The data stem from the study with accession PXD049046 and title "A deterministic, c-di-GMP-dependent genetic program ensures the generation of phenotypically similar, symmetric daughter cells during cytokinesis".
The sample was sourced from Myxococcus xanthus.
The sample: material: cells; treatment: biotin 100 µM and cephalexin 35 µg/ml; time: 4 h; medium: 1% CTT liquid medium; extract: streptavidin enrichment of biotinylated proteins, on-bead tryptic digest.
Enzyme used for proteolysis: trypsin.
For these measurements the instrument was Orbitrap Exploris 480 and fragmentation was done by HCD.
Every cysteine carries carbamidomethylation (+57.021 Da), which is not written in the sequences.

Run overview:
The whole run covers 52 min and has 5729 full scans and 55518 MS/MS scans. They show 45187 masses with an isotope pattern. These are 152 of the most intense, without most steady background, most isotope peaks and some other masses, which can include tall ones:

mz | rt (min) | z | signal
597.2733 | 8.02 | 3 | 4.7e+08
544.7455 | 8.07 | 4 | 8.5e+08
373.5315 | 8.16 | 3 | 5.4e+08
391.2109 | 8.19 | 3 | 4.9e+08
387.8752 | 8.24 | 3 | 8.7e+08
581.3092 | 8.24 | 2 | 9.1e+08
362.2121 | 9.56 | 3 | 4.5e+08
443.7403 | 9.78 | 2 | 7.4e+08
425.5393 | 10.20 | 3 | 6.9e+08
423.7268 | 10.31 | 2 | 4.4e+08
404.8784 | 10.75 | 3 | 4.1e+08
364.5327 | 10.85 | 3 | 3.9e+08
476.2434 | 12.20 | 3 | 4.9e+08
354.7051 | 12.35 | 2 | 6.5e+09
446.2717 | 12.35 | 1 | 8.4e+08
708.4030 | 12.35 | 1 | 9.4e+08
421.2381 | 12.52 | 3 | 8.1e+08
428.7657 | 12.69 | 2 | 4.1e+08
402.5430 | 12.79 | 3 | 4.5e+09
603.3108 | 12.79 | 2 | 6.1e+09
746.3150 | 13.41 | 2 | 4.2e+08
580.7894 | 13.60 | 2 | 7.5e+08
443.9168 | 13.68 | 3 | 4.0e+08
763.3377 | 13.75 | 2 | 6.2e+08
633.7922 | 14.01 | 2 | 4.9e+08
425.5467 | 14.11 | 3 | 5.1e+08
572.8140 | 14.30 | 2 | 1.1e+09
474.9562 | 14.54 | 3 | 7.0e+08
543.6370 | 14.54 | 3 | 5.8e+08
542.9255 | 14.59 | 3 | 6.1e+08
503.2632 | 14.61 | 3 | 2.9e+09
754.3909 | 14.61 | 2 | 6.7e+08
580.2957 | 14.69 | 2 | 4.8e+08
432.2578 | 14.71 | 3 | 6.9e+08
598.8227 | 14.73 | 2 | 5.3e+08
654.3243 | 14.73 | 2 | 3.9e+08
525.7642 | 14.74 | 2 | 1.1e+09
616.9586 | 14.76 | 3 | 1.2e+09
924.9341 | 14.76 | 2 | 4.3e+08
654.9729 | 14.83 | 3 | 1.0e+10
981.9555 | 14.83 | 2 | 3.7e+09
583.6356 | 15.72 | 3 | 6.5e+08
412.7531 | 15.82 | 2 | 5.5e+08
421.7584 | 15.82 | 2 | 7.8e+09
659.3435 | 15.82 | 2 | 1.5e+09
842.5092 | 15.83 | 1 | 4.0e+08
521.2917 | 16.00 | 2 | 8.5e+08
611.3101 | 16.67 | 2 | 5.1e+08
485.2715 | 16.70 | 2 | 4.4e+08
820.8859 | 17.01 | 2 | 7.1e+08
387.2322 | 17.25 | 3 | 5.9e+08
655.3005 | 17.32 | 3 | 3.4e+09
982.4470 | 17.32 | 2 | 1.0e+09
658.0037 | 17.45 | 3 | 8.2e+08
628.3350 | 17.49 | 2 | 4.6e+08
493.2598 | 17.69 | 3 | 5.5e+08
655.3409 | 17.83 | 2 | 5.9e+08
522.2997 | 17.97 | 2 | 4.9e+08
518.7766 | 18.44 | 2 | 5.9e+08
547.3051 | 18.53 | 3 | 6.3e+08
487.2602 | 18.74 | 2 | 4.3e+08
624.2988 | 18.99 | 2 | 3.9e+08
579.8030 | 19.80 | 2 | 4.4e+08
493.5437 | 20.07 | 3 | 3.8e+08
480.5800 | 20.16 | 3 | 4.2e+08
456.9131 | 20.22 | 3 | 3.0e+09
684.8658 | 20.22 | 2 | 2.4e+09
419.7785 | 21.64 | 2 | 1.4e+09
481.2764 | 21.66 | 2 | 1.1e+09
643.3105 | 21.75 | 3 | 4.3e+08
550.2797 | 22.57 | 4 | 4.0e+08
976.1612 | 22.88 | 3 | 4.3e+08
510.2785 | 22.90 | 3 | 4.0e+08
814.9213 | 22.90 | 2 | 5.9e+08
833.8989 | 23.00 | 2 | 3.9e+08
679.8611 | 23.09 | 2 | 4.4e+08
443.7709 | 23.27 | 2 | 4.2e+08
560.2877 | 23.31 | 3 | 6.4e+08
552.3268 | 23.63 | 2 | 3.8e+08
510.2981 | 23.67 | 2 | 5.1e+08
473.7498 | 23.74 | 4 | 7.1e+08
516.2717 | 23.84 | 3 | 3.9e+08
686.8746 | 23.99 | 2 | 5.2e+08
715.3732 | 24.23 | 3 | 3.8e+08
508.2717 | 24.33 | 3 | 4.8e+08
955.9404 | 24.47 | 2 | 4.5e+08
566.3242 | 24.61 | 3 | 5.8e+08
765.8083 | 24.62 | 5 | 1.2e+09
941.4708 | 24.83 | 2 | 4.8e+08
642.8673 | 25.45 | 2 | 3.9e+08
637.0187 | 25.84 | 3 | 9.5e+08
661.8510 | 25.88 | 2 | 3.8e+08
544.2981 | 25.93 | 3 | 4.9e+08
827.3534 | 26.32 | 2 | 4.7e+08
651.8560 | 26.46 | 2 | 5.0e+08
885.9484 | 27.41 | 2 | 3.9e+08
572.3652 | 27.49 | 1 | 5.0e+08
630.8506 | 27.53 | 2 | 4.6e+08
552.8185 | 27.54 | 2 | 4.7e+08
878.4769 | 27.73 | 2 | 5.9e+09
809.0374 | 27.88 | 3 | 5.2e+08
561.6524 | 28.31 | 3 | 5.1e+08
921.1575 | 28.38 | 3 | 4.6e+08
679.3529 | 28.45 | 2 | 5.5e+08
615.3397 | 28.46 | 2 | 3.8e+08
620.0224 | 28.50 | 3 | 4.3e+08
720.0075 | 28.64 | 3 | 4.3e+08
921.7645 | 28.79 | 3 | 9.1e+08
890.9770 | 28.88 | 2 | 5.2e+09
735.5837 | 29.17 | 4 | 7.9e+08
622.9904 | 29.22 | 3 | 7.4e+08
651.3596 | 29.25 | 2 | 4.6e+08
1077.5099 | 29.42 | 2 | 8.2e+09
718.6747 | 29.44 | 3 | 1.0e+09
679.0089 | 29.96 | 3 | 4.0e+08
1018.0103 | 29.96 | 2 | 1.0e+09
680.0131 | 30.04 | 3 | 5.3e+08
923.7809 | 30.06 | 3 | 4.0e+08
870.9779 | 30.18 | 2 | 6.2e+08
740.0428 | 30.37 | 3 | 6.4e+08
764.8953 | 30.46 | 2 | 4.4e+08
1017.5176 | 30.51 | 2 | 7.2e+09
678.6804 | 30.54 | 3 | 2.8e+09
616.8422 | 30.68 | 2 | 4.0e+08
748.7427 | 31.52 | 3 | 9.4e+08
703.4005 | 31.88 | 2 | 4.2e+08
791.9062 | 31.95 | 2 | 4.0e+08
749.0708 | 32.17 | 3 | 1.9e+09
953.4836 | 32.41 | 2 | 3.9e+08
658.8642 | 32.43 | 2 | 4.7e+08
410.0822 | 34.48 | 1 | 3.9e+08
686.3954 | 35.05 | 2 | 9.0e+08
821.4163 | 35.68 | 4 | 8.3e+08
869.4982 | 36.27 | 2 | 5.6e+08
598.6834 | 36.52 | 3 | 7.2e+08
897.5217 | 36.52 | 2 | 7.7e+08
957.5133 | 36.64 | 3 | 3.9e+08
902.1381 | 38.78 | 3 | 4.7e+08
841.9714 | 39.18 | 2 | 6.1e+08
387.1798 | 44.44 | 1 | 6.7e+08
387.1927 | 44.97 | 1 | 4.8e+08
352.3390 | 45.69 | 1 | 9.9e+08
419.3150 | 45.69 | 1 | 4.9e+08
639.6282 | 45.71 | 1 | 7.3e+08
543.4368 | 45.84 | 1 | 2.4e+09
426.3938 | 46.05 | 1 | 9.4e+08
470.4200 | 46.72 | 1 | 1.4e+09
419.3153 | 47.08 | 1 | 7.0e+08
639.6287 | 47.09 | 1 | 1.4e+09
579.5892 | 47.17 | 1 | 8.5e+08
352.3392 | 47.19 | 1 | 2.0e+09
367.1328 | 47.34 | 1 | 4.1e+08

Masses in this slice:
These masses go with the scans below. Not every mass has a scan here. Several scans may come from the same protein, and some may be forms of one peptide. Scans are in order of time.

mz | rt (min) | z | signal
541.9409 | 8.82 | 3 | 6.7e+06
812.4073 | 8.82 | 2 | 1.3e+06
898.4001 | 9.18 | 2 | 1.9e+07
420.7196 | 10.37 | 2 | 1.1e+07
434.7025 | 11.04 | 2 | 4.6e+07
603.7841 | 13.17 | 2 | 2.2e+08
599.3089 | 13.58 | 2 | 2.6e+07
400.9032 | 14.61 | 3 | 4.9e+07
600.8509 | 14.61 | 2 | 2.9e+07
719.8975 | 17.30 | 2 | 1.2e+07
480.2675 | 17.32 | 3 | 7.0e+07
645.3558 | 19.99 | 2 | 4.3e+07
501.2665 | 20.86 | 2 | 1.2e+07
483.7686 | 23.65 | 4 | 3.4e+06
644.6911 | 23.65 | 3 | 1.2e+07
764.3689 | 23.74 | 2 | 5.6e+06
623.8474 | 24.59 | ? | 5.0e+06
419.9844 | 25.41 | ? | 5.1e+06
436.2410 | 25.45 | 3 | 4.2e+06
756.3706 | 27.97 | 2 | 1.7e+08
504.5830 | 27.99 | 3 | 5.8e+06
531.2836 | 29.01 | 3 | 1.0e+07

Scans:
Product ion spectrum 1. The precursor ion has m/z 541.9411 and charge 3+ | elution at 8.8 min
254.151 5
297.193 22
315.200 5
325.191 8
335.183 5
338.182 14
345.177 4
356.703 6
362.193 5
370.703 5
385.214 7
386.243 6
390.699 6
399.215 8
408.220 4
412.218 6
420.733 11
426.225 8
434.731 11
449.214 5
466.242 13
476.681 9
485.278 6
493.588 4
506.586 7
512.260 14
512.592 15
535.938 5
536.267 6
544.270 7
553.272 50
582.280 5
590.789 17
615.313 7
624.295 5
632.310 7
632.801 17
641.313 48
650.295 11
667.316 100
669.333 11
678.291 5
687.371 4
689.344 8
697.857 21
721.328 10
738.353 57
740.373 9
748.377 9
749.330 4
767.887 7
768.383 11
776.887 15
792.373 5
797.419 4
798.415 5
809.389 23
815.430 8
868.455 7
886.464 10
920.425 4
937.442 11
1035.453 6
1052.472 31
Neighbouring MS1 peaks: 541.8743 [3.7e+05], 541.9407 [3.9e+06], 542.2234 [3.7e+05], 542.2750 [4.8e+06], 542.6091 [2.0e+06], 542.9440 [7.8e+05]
Putative peptide: AGTITKDQAANSQYR
Est. probability: 99%
Labelled peaks: y(2) at 338.182, y(3) at 466.242, y(4) at 553.272, y(5) at 667.316, y(6) at 738.353, y(7) at 809.389, y(8) at 937.442, y(9) at 1052.472, y(10)++ at 590.789, y(11)++ at 641.313, y(12)++ at 697.857, y(13)++ at 748.377, y(14)++ at 776.887, b(7) at 687.371, b(8) at 815.430, b(8)++ at 408.220, b(9) at 886.464, b(11)++ at 536.267, y(3)-NH3 at 449.214, y(5)-NH3 at 650.295, y(6)-NH3 at 721.328, y(7)-NH3 at 792.373, y(8)-NH3 at 920.425, y(9)-NH3 at 1035.453, y(10)-NH3++ at 582.280, y(11)-H2O++ at 632.310, y(11)-NH3++ at 632.801, y(12)-NH3++ at 689.344, y(14)-H2O++ at 767.887, y(14)-NH3++ at 768.383, b(4)-H2O at 325.191, b(7)-H2O++ at 335.183, b(8)-H2O at 797.419, b(8)-H2O++ at 399.215, b(9)-H2O at 868.455, b(9)-H2O++ at 434.731, precursor-H2O+++ at 535.938, int(TKD) at 345.177

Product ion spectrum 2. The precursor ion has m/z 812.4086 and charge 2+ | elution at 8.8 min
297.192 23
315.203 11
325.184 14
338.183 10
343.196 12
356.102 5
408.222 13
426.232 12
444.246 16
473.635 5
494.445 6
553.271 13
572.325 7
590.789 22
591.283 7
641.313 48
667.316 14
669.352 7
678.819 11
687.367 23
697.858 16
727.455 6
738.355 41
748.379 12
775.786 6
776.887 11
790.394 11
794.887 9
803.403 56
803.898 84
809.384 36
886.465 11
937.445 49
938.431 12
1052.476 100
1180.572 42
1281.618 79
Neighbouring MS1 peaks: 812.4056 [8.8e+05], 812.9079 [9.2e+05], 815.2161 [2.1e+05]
Same neutral mass as scan 1, at another charge and at about the same time. The peaks in common include scan 1's y(7), y(8), y(9), y(10)++, y(11)++, y(12)++, y(13)++ and y(14)++.
Putative peptide: AGTITKDQAANSQYR
Est. probability: 99%
Labelled peaks: y(2) at 338.183, y(4) at 553.271, y(5) at 667.316, y(6) at 738.355, y(7) at 809.384, y(8) at 937.445, y(9) at 1052.476, y(10) at 1180.572, y(10)++ at 590.789, y(11) at 1281.618, y(11)++ at 641.313, y(12)++ at 697.858, y(13)++ at 748.379, y(14)++ at 776.887, b(4) at 343.196, b(5) at 444.246, b(7) at 687.367, b(8)++ at 408.222, b(9) at 886.465, b(4)-H2O at 325.184, b(5)-H2O at 426.232, b(7)-H2O at 669.352, a(4) at 315.203, precursor-H2O++ at 803.403, precursor-NH3++ at 803.898

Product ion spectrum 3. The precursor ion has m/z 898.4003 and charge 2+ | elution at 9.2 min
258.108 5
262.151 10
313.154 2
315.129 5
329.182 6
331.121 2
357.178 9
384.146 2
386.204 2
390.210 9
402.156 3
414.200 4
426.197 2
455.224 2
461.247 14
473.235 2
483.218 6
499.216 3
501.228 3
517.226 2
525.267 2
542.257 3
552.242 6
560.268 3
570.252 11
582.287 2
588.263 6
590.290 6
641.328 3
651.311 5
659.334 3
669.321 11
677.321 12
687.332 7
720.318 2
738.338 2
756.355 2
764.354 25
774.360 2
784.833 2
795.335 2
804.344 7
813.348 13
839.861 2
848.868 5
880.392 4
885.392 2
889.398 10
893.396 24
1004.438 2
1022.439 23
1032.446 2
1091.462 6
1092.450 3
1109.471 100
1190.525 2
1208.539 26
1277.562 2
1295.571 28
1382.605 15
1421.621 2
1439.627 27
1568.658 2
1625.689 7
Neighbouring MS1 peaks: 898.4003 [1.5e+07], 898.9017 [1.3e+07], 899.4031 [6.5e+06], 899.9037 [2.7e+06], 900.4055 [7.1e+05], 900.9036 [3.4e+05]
Putative peptide: VAGEGSSVSEESSEAQSR
Est. probability: 99%
Labelled peaks: y(2) at 262.151, y(3) at 390.210, y(4) at 461.247, y(5) at 590.290, y(6) at 677.321, y(7) at 764.354, y(8) at 893.396, y(9) at 1022.439, y(10) at 1109.471, y(11) at 1208.539, y(12) at 1295.571, y(13) at 1382.605, y(14) at 1439.627, y(14)++ at 720.318, y(15) at 1568.658, y(15)++ at 784.833, y(16) at 1625.689, y(16)++ at 813.348, y(17)++ at 848.868, b(4) at 357.178, b(5) at 414.200, b(6) at 501.228, b(7) at 588.263, b(8) at 687.332, b(9) at 774.360, b(11) at 1032.446, y(9)-H2O at 1004.438, y(10)-H2O at 1091.462, y(10)-NH3 at 1092.450, y(11)-H2O at 1190.525, y(12)-H2O at 1277.562, y(14)-H2O at 1421.621, y(16)-H2O++ at 804.344, y(17)-H2O++ at 839.861, b(6)-H2O at 483.218, b(7)-H2O at 570.252, b(8)-H2O at 669.321, b(9)-H2O at 756.355, b(10)-H2O at 885.392, a(4) at 329.182, a(5) at 386.204, a(6) at 473.235, a(7) at 560.268, a(8) at 659.334, precursor-H2O++ at 889.398, int(AGE) at 258.108, int(AGEG) at 315.129

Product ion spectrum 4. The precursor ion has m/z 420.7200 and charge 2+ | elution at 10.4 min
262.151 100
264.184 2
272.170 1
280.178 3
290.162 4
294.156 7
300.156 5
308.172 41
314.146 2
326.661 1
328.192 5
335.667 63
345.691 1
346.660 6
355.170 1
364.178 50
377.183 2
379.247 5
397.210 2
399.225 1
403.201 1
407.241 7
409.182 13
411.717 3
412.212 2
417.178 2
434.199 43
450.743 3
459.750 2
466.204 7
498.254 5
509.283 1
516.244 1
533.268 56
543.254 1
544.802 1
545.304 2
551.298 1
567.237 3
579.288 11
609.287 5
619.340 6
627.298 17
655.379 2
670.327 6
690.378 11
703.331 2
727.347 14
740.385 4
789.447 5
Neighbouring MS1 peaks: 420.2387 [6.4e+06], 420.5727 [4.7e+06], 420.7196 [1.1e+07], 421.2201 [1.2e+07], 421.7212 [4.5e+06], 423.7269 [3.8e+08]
Putative peptide: IGHVGDSR
Est. probability: 99%
Labelled peaks: y(2) at 262.151, y(4) at 434.199, y(5) at 533.268, y(6) at 670.327, y(6)++ at 335.667, y(7) at 727.347, y(7)++ at 364.178, b(3) at 308.172, b(4) at 407.241, b(6) at 579.288, y(5)-NH3 at 516.244, y(6)-H2O++ at 326.661, y(7)-H2O++ at 355.170, b(3)-H2O at 290.162, a(3) at 280.178, a(4) at 379.247, a(6) at 551.298, precursor-H2O++ at 411.717, int(GHV) at 294.156, int(HVGD) at 409.182

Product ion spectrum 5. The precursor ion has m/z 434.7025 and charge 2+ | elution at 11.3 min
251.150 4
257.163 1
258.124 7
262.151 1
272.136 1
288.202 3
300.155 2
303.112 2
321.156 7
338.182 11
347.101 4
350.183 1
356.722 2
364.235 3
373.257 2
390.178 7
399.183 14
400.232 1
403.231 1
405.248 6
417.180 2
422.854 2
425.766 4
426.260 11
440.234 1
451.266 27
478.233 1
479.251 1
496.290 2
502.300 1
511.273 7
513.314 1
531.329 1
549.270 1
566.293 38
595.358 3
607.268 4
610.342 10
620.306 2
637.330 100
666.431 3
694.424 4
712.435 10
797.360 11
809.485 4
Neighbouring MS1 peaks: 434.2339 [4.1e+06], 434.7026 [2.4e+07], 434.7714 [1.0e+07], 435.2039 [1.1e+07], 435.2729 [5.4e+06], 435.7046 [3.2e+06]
Putative peptide: ACADIYR
Est. probability: 99%
Labelled peaks: y(2) at 338.182, y(3) at 451.266, y(4) at 566.293, y(5) at 637.330, y(6) at 797.360, y(6)++ at 399.183, b(3) at 303.112, y(2)-NH3 at 321.156, y(4)-NH3 at 549.270, y(5)-NH3 at 620.306, y(6)-H2O++ at 390.178, int(ADI) at 300.155, int(CAD) at 347.101
Likely co-fragmented peptide: RPIEVVR/2 at m/z 434.77, with y(3) at 373.257, b(4) at 496.290, y(4) at 502.300, b(5) at 595.358, b(6) at 694.424, y(6) at 712.435

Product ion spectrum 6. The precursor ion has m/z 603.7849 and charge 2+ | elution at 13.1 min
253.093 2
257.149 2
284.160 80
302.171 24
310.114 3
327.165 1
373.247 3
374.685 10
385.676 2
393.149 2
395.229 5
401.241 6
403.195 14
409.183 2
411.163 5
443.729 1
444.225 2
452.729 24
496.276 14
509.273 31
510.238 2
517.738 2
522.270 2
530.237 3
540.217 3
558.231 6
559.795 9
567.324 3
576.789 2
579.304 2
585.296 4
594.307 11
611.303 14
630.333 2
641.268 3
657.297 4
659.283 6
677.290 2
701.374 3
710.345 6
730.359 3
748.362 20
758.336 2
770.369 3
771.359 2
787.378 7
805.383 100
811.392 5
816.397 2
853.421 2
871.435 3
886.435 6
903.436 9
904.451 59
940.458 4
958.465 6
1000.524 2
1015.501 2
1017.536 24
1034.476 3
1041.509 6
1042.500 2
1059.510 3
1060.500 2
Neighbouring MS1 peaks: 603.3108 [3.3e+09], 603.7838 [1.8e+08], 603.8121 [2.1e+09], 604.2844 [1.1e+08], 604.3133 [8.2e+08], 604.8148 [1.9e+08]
Putative peptide: TAMSDATK[+226.0776]R
Est. probability: 40%
Labelled peaks: y(3) at 630.333, y(4) at 701.374, y(5) at 816.397, y(6) at 903.436, y(7) at 1034.476, y(7)++ at 517.738

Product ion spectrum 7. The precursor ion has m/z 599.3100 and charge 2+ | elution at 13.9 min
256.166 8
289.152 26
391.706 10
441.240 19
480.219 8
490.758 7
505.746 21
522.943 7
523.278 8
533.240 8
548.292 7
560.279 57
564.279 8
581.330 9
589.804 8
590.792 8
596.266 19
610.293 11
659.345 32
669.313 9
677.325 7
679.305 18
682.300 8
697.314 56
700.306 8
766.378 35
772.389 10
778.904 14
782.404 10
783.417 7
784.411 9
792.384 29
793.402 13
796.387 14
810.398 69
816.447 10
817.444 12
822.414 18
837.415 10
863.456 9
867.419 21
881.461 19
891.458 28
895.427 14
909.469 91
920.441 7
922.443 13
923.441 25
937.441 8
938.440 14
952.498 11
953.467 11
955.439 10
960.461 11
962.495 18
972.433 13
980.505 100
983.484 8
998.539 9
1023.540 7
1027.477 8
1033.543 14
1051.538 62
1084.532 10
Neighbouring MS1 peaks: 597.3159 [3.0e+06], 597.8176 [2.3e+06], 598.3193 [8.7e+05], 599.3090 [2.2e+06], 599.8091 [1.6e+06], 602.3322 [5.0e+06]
Putative peptide: LTEDHTLVAAQ
Est. probability: 99%
Labelled peaks: y(3) at 289.152, y(9) at 983.484, y(10) at 1084.532, b(5) at 596.266, b(6) at 697.314, b(7) at 810.398, b(8) at 909.469, b(9) at 980.505, b(9)++ at 490.758, b(10) at 1051.538, y(8)-NH3 at 837.415, b(6)-H2O at 679.305, b(7)-H2O at 792.384, b(8)-H2O at 891.458, b(9)-H2O at 962.495, b(10)-H2O at 1033.543, a(7) at 782.404, precursor-NH3++ at 590.792

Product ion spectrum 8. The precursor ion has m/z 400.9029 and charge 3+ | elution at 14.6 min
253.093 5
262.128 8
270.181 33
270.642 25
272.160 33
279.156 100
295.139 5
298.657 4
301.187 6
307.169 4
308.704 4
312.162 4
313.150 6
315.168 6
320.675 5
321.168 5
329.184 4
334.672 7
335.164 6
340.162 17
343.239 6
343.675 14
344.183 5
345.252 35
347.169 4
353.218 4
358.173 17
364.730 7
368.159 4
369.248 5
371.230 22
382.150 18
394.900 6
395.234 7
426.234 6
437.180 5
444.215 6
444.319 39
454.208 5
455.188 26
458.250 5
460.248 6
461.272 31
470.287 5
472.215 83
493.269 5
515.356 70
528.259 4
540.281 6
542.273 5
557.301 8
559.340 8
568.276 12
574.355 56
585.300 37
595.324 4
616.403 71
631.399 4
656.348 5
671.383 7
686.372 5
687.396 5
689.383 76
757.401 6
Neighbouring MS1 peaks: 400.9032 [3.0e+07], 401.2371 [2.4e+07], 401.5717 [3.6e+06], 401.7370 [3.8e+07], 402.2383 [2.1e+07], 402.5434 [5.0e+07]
Putative peptide: GGKDNITAVVVK
Est. probability: 99%
Labelled peaks: y(3) at 345.252, y(4) at 444.319, y(5) at 515.356, y(6) at 616.403, y(6)++ at 308.704, b(4) at 358.173, b(5) at 472.215, b(6) at 585.300, b(7)++ at 343.675, b(4)-H2O at 340.162, b(5)-H2O at 454.208, b(5)-NH3 at 455.188, b(6)-NH3 at 568.276, b(7)-H2O++ at 334.672, b(7)-NH3++ at 335.164, a(6) at 557.301, precursor-H2O+++ at 394.900, int(AVV) at 270.181, int(TAV) at 272.160, int(NIT) at 329.184, int(AVVV) at 369.248, int(TAVV) at 371.230, precursor-H2O+++ M+1 at 395.234

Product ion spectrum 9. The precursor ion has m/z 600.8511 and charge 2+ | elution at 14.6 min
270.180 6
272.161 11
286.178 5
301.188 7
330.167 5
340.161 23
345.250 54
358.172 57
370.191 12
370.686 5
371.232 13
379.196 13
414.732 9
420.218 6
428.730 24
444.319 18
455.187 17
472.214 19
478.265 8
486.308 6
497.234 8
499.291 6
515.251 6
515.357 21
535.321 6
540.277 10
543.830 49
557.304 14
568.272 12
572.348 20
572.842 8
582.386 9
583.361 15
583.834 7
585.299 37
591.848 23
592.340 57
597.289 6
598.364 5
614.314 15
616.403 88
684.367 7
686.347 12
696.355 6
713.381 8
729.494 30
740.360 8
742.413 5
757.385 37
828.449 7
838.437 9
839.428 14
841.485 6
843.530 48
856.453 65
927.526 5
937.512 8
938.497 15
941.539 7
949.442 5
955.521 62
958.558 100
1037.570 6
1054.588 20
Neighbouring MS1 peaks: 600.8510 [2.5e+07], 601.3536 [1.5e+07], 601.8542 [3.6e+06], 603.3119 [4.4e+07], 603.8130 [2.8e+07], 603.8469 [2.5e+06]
The same neutral mass as scan 8, in a different charge state and at about the same time. Recurring here: that scan's b(4), b(5), b(6), y(3), y(4), y(5) and y(6).
Putative peptide: GGKDNITAVVVK
Est. probability: 99%
Labelled peaks: y(3) at 345.250, y(4) at 444.319, y(5) at 515.357, y(6) at 616.403, y(7) at 729.494, y(8) at 843.530, y(9) at 958.558, y(10)++ at 543.830, b(4) at 358.172, b(5) at 472.214, b(6) at 585.299, b(7) at 686.347, b(8) at 757.385, b(8)++ at 379.196, b(9) at 856.453, b(9)++ at 428.730, b(10) at 955.521, b(10)++ at 478.265, b(11) at 1054.588, y(9)-NH3 at 941.539, y(10)-NH3++ at 535.321, b(4)-H2O at 340.161, b(5)-NH3 at 455.187, b(6)-NH3 at 568.272, b(8)-NH3 at 740.360, b(8)-H2O++ at 370.191, b(8)-NH3++ at 370.686, b(9)-H2O at 838.437, b(9)-NH3 at 839.428, b(9)-NH3++ at 420.218, b(10)-H2O at 937.512, b(10)-NH3 at 938.497, b(11)-NH3 at 1037.570, a(6) at 557.304, a(10) at 927.526, precursor-H2O++ at 591.848, precursor-NH3++ at 592.340, int(AVV) at 270.180, int(TAV) at 272.161, int(ITA) at 286.178

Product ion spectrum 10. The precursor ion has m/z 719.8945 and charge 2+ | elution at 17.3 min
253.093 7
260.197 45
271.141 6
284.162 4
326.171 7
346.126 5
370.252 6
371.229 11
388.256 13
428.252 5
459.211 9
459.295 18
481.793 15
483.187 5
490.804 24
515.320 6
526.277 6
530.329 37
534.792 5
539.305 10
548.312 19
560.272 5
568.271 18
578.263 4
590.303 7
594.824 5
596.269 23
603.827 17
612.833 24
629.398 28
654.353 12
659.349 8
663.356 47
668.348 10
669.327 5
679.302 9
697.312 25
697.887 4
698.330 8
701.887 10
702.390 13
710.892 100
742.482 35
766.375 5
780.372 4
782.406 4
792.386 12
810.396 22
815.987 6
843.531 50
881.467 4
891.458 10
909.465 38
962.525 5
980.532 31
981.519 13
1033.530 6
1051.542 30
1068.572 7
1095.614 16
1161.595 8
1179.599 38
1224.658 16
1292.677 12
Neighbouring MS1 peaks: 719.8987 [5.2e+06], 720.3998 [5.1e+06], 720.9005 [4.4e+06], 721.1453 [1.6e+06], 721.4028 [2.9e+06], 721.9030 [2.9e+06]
Compared with scan 7, this peptide measures about 241.17 Da heavier. Recurring here: scan 7's b(5), b(6), b(7), b(8) and b(10). Shifted by that mass: scan 7's y(3) to 530.329 (y(5) here), y(9) to 1224.658 (y(11) here).
Putative peptide: LTEDHTLVAAQLK
Est. probability: 90%
Labelled peaks: y(2) at 260.197, y(3) at 388.256, y(4) at 459.295, y(5) at 530.329, y(6) at 629.398, y(7) at 742.482, y(8) at 843.531, y(10) at 1095.614, y(10)++ at 548.312, y(11) at 1224.658, y(11)++ at 612.833, y(12)++ at 663.356, b(4) at 459.211, b(5) at 596.269, b(6) at 697.312, b(7) at 810.396, b(8) at 909.465, b(10) at 1051.542, b(10)++ at 526.277, b(11) at 1179.599, b(11)++ at 590.303, b(12) at 1292.677, y(3)-NH3 at 371.229, y(9)-H2O++ at 481.793, y(10)-H2O++ at 539.305, y(11)-H2O++ at 603.827, y(12)-H2O++ at 654.353, b(3)-H2O at 326.171, b(6)-H2O at 679.302, b(7)-H2O at 792.386, b(8)-H2O at 891.458, b(10)-H2O at 1033.530, b(11)-H2O at 1161.595, a(5) at 568.271, a(7) at 782.406, a(8) at 881.467, precursor-H2O++ at 710.892, int(DH) at 253.093, int(AAQ) at 271.141, int(TED) at 346.126

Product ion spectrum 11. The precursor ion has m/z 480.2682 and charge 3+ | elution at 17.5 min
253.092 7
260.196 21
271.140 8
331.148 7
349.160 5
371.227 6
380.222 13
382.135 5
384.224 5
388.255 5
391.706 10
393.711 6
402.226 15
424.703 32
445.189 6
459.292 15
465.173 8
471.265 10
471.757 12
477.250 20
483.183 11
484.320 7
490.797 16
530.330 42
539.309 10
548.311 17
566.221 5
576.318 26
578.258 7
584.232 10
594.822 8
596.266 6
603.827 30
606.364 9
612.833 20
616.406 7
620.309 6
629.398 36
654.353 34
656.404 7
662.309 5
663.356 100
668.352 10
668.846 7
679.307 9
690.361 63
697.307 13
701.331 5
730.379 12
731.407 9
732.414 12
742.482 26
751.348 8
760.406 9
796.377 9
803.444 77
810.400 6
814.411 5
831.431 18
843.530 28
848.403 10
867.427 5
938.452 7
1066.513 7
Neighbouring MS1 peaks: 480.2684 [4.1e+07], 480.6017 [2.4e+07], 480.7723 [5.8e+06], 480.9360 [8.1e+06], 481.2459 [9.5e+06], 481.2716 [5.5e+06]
Same neutral mass as scan 10, at another charge and at about the same time. Recurring here: that scan's y(4), y(5), y(6), y(7), y(8), y(10)++, y(11)++ and y(12)++.
Putative peptide: LTEDHTLVAAQLK
Est. probability: 99%
Labelled peaks: y(2) at 260.196, y(3) at 388.255, y(4) at 459.292, y(5) at 530.330, y(6) at 629.398, y(7) at 742.482, y(8) at 843.530, y(9)++ at 490.797, y(10)++ at 548.311, y(11)++ at 612.833, y(12)++ at 663.356, b(5) at 596.266, b(6)++ at 349.160, b(7) at 810.400, y(3)-NH3 at 371.227, y(10)-H2O++ at 539.309, y(11)-H2O++ at 603.827, y(12)-H2O++ at 654.353, b(5)-H2O at 578.258, b(6)-H2O at 679.307, int(DH) at 253.092, int(AAQ) at 271.140, int(EDH) at 382.135, int(TEDH) at 483.183
Likely co-fragmented peptide: GVLNVCAVK/2 at m/z 480.27, with b(4) at 384.224, y(4) at 477.250, y(5) at 576.318, y(6) at 690.361, y(7) at 803.444

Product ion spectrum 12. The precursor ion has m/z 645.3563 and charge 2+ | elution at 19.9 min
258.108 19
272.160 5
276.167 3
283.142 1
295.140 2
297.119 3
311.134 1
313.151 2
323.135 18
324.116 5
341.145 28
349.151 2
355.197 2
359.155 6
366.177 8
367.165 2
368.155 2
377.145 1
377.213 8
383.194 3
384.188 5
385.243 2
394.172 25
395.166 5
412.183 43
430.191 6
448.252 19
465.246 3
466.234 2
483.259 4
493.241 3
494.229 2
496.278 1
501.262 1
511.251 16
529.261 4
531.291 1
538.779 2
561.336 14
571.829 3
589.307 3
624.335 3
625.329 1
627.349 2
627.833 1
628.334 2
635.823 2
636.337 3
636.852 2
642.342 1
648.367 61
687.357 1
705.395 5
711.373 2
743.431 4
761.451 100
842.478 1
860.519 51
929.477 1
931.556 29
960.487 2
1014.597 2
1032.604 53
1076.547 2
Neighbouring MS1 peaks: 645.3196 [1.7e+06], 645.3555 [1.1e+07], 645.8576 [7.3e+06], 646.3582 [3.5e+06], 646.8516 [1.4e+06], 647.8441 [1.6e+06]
Putative peptide: EQTAVLSIATTR
Est. probability: 99%
Labelled peaks: y(2) at 276.167, y(3) at 377.213, y(4) at 448.252, y(5) at 561.336, y(6) at 648.367, y(7) at 761.451, y(8) at 860.519, y(9) at 931.556, y(10) at 1032.604, b(2) at 258.108, b(3) at 359.155, b(4) at 430.191, b(5) at 529.261, b(6) at 642.342, y(10)-H2O at 1014.597, y(11)-H2O++ at 571.829, b(3)-H2O at 341.145, b(4)-H2O at 412.183, b(5)-H2O at 511.251, b(6)-H2O at 624.335, b(7)-H2O at 711.373, int(TAV) at 272.160, int(TAVL) at 385.243

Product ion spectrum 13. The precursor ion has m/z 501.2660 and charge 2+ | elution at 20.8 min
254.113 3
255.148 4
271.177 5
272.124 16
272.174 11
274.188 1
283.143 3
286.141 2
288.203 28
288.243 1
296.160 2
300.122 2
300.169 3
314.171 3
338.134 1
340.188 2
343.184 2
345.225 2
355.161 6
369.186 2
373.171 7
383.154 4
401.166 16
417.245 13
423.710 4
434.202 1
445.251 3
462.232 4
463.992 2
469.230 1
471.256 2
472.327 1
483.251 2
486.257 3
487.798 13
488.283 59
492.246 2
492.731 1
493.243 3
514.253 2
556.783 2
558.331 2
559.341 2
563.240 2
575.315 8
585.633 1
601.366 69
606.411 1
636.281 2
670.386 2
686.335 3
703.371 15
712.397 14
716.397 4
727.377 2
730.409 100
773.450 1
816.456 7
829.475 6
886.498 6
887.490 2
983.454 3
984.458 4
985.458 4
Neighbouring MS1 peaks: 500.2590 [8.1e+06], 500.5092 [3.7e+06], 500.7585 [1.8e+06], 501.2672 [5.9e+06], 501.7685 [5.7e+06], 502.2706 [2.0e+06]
Putative peptide: N[+0.9840]GVEIAELR
Est. probability: 99%
Labelled peaks: y(2) at 288.203, y(3) at 417.245, y(4) at 488.283, y(5) at 601.366, y(6) at 730.409, y(7) at 829.475, y(8) at 886.498, b(3) at 272.124, b(4) at 401.166, b(5) at 514.253, y(2)-NH3 at 271.177, y(4)-NH3 at 471.256, y(6)-H2O at 712.397, b(3)-H2O at 254.113, b(4)-H2O at 383.154, a(4) at 373.171, a(5) at 486.257, int(GVE) at 286.141, int(EIA-H2O) at 296.160, int(EIA) at 314.171

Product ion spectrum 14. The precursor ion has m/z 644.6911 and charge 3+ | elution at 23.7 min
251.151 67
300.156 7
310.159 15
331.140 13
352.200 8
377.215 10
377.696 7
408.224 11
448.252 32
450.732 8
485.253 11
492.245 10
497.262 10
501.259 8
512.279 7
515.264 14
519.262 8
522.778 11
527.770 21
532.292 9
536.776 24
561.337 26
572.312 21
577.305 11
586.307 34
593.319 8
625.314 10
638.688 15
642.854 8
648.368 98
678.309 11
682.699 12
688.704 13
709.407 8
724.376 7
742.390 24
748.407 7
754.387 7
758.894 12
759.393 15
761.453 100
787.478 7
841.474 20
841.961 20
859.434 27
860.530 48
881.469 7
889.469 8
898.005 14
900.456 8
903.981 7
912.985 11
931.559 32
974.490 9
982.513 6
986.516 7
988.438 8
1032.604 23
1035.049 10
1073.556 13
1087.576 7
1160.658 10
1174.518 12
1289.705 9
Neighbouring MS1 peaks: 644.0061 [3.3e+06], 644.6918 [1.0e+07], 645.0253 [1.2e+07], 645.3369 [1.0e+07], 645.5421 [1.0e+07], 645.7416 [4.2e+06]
Relative to scan 12, this peptide measures about 642.35 Da heavier. Recurring here: scan 12's y(3), y(4), y(5), y(6), y(7), y(8), y(9) and y(10). Moved by the same mass: scan 12's b(2) to 900.456 (b(7) here).
Putative peptide: HLTYKEQTAVLSIATTR
Est. probability: 99%
Labelled peaks: y(3) at 377.215, y(4) at 448.252, y(5) at 561.337, y(6) at 648.368, y(7) at 761.453, y(8) at 860.530, y(9) at 931.559, y(10) at 1032.604, y(11) at 1160.658, y(12) at 1289.705, y(13)++ at 709.407, y(15)++ at 841.474, y(16)++ at 898.005, b(2) at 251.151, b(3) at 352.200, b(4) at 515.264, b(7) at 900.456, b(7)++ at 450.732, b(8)++ at 501.259, b(9)++ at 536.776, b(10)++ at 586.307, b(11)++ at 642.854, b(6)-H2O at 754.387, b(6)-H2O++ at 377.696, b(8)-H2O++ at 492.245, b(9)-H2O++ at 527.770, b(10)-H2O++ at 577.305, precursor-H2O+++ at 638.688

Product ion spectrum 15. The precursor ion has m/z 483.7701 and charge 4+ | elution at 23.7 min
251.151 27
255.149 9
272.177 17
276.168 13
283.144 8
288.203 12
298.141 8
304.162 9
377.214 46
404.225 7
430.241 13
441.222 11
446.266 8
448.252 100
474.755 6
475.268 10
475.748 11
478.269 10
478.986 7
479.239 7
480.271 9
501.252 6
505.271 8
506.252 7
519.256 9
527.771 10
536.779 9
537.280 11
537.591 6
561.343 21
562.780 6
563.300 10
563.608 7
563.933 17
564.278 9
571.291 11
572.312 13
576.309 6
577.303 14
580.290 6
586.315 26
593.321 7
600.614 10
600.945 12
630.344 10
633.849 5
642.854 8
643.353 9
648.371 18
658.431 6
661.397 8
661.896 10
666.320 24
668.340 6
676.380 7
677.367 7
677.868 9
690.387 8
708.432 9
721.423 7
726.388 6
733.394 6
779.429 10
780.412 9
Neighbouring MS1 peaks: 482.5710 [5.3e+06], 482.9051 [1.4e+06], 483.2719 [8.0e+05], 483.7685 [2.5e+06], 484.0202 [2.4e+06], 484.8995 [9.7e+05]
The same neutral mass as scan 14, in a different charge state and at about the same time. Shared peaks include that scan's b(8)++, b(9)++, b(10)++, b(11)++, y(3), y(4), y(5) and y(6).
Putative peptide: HLTYKEQTAVLSIATTR
Est. probability: 99%
Labelled peaks: y(2) at 276.168, y(3) at 377.214, y(4) at 448.252, y(5) at 561.343, y(6) at 648.371, b(2) at 251.151, b(5) at 643.353, b(8)++ at 501.252, b(9)++ at 536.779, b(10)++ at 586.315, b(11)++ at 642.854, y(4)-H2O at 430.241, y(11)-NH3++ at 572.312, b(9)-H2O++ at 527.771, b(10)-H2O++ at 577.303, b(11)-H2O++ at 633.849, b(12)-H2O++ at 677.367, b(9)++ M+1 at 537.280, b(12)-H2O++ M+1 at 677.868

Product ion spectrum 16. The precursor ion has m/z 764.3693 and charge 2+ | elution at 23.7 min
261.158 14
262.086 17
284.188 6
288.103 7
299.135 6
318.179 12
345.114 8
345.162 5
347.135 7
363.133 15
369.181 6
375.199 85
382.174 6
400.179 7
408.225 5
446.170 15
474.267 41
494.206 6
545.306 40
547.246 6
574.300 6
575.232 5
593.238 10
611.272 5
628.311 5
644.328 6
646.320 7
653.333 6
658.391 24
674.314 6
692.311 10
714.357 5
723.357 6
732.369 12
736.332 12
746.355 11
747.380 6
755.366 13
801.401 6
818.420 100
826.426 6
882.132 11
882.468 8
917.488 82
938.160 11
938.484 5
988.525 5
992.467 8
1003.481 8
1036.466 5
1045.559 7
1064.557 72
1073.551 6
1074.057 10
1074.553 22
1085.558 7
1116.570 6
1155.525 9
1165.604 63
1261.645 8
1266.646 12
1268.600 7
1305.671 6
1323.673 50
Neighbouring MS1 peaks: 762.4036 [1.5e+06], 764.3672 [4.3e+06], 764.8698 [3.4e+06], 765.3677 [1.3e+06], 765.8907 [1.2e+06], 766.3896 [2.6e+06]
Putative peptide: GM[+15.9949]GTTFVCLAVGGNK
Est. probability: 99%
Labelled peaks: y(2) at 261.158, y(3) at 318.179, y(4) at 375.199, y(5) at 474.267, y(6) at 545.306, y(7) at 658.391, y(8) at 818.420, y(9) at 917.488, y(10) at 1064.557, y(11) at 1165.604, y(12) at 1266.646, y(13) at 1323.673, b(3) at 262.086, b(4) at 363.133, y(11)-H2O++ at 574.300, y(13)-H2O at 1305.671, y(13)-H2O++ at 653.333, b(4)-CH4SO at 299.135, b(5)-H2O at 446.170, b(6)-H2O at 593.238, b(7)-CH4SO at 646.320, b(7)-H2O at 692.311, b(10)-H2O at 1036.466, precursor-CH4SO++ at 732.369, precursor-H2O++ at 755.366, int(CLA) at 345.162

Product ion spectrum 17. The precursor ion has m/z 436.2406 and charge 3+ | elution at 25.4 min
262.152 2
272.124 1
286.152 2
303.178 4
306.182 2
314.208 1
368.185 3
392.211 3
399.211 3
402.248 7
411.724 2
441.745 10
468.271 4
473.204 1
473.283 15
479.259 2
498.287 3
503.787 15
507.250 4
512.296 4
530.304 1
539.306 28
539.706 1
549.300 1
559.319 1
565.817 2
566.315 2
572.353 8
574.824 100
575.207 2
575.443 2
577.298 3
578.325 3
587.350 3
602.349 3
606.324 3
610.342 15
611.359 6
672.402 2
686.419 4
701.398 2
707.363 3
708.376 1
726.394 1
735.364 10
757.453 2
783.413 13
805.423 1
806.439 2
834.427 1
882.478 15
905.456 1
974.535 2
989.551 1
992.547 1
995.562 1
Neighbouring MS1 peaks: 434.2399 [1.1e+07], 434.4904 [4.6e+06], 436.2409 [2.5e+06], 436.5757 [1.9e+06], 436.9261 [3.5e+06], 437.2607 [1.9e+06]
Putative peptide: no confident match

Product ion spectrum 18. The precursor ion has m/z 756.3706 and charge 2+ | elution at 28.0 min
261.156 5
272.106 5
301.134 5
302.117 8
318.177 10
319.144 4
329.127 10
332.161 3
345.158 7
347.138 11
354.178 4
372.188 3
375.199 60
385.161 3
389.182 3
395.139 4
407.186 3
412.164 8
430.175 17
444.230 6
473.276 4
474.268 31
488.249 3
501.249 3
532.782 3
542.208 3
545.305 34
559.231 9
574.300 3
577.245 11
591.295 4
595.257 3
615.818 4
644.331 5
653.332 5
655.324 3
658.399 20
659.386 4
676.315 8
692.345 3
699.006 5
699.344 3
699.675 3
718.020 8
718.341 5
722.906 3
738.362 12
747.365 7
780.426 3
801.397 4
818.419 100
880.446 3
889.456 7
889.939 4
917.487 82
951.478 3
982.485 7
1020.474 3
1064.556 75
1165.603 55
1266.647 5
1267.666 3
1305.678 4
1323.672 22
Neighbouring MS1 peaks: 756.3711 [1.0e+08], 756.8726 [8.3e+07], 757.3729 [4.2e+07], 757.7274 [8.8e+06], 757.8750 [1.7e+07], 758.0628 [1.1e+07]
Relative to scan 16, this peptide measures about 16.00 Da lighter. The peaks in common include that scan's y(5), y(6), y(8), y(9), y(10), y(11), y(12) and y(13). Moved by the same mass: that scan's b(4) to 347.138.
Putative peptide: GMGTTFVCLAVGGNK
Est. probability: 99%
Labelled peaks: y(2) at 261.156, y(3) at 318.177, y(4) at 375.199, y(5) at 474.268, y(6) at 545.305, y(8) at 818.419, y(9) at 917.487, y(10) at 1064.556, y(10)++ at 532.782, y(11) at 1165.603, y(12) at 1266.647, y(13) at 1323.672, b(4) at 347.138, b(6) at 595.257, y(8)-NH3 at 801.397, y(11)-H2O++ at 574.300, y(13)-H2O++ at 653.332, b(4)-H2O at 329.127, b(5)-H2O at 430.175, b(6)-H2O at 577.245, b(7)-H2O at 676.315, a(4) at 319.144, precursor-H2O++ at 747.365, int(CLA) at 345.158, int(VCLA) at 444.230

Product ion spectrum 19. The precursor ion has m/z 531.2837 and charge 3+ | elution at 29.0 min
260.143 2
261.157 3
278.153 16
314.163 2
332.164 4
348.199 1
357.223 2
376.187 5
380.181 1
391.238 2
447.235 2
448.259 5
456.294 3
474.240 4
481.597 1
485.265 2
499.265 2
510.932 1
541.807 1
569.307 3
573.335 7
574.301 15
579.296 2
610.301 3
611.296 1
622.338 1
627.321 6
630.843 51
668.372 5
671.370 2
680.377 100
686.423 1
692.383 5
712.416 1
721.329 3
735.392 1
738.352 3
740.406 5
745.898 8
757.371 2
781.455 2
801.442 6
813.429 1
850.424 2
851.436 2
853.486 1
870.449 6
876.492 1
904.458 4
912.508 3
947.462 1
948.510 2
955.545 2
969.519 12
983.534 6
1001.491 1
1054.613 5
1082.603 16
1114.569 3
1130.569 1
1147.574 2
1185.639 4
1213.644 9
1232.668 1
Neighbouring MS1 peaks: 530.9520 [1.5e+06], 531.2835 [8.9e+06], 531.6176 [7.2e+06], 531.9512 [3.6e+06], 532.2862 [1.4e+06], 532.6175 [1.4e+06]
Putative peptide: TMVISRPDLMGLMK
Est. probability: 99%
Labelled peaks: y(2) at 278.153, y(3) at 391.238, y(4) at 448.259, y(5) at 579.296, y(6) at 692.383, y(8) at 904.458, y(10)++ at 574.301, y(11)++ at 630.843, y(12)++ at 680.377, y(13)++ at 745.898, b(3) at 332.164, y(2)-H2O at 260.143, y(10)-NH3 at 1130.569, y(12)-H2O++ at 671.370, int(ISR) at 357.223, int(VISR) at 456.294
Likely co-fragmented peptide: QRVDQLLQYWGGK/3 at m/z 530.95, with y(3) at 261.157, y(4) at 447.235, b(4) at 499.265, y(5) at 610.301, b(5) at 627.321, y(6) at 738.352, b(6) at 740.406, y(7) at 851.436, b(7) at 853.486

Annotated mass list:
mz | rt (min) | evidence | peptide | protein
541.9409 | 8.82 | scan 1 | AGTITKDQAANSQYR | Stp1/IreP family PP2C-type Ser/Thr phosphatase (A0A4Y6CC28)
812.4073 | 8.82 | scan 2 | AGTITKDQAANSQYR | Stp1/IreP family PP2C-type Ser/Thr phosphatase (A0A4Y6CC28)
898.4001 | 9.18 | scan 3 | VAGEGSSVSEESSEAQSR | Stp1/IreP family PP2C-type Ser/Thr phosphatase (A0A4Y6CC28)
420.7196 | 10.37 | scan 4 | IGHVGDSR | Stp1/IreP family PP2C-type Ser/Thr phosphatase (A0A4Y6CC28)
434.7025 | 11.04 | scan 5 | ACADIYR | Stp1/IreP family PP2C-type Ser/Thr phosphatase (A0A4Y6CC28)
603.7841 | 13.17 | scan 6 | TAMSDATK[+226.0776]R (only a guess) | Stp1/IreP family PP2C-type Ser/Thr phosphatase (A0A4Y6CC28), if the peptide is right
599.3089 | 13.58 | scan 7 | LTEDHTLVAAQ | Stp1/IreP family PP2C-type Ser/Thr phosphatase (A0A4Y6CC28)
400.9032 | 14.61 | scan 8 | GGKDNITAVVVK | Stp1/IreP family PP2C-type Ser/Thr phosphatase (A0A4Y6CC28)
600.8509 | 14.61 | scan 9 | GGKDNITAVVVK | Stp1/IreP family PP2C-type Ser/Thr phosphatase (A0A4Y6CC28)
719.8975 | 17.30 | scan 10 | LTEDHTLVAAQLK | Stp1/IreP family PP2C-type Ser/Thr phosphatase (A0A4Y6CC28)
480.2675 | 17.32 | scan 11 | LTEDHTLVAAQLK | Stp1/IreP family PP2C-type Ser/Thr phosphatase (A0A4Y6CC28)
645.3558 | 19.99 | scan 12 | EQTAVLSIATTR | Stp1/IreP family PP2C-type Ser/Thr phosphatase (A0A4Y6CC28)
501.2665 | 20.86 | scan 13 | N[+0.9840]GVEIAELR | Stp1/IreP family PP2C-type Ser/Thr phosphatase (A0A4Y6CC28)
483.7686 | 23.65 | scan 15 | HLTYKEQTAVLSIATTR | Stp1/IreP family PP2C-type Ser/Thr phosphatase (A0A4Y6CC28)
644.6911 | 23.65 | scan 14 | HLTYKEQTAVLSIATTR | Stp1/IreP family PP2C-type Ser/Thr phosphatase (A0A4Y6CC28)
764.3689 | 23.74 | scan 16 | GM[+15.9949]GTTFVCLAVGGNK | Stp1/IreP family PP2C-type Ser/Thr phosphatase (A0A4Y6CC28)
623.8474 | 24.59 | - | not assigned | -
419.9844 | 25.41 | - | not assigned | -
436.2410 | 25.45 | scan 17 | not assigned | -
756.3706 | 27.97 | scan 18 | GMGTTFVCLAVGGNK | Stp1/IreP family PP2C-type Ser/Thr phosphatase (A0A4Y6CC28)
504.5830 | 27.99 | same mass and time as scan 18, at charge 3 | GMGTTFVCLAVGGNK | Stp1/IreP family PP2C-type Ser/Thr phosphatase (A0A4Y6CC28)
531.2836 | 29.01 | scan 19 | TMVISRPDLMGLMK | Stp1/IreP family PP2C-type Ser/Thr phosphatase (A0A4Y6CC28)

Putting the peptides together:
- Scans 1, 2, 3, 4, 5, 7, 8, 9, 10, 11, 12, 13, 14, 15, 16, 18 and 19: 12 peptides of Stp1/IreP family PP2C-type Ser/Thr phosphatase (HNV28_02915, A0A4Y6CC28). These scans cover residues 96-102, 112-126, 129-136, 148-175, 243-272, 284-300, 331-339 and 367-380 of its 427 residues. Scan 6 may belong here too.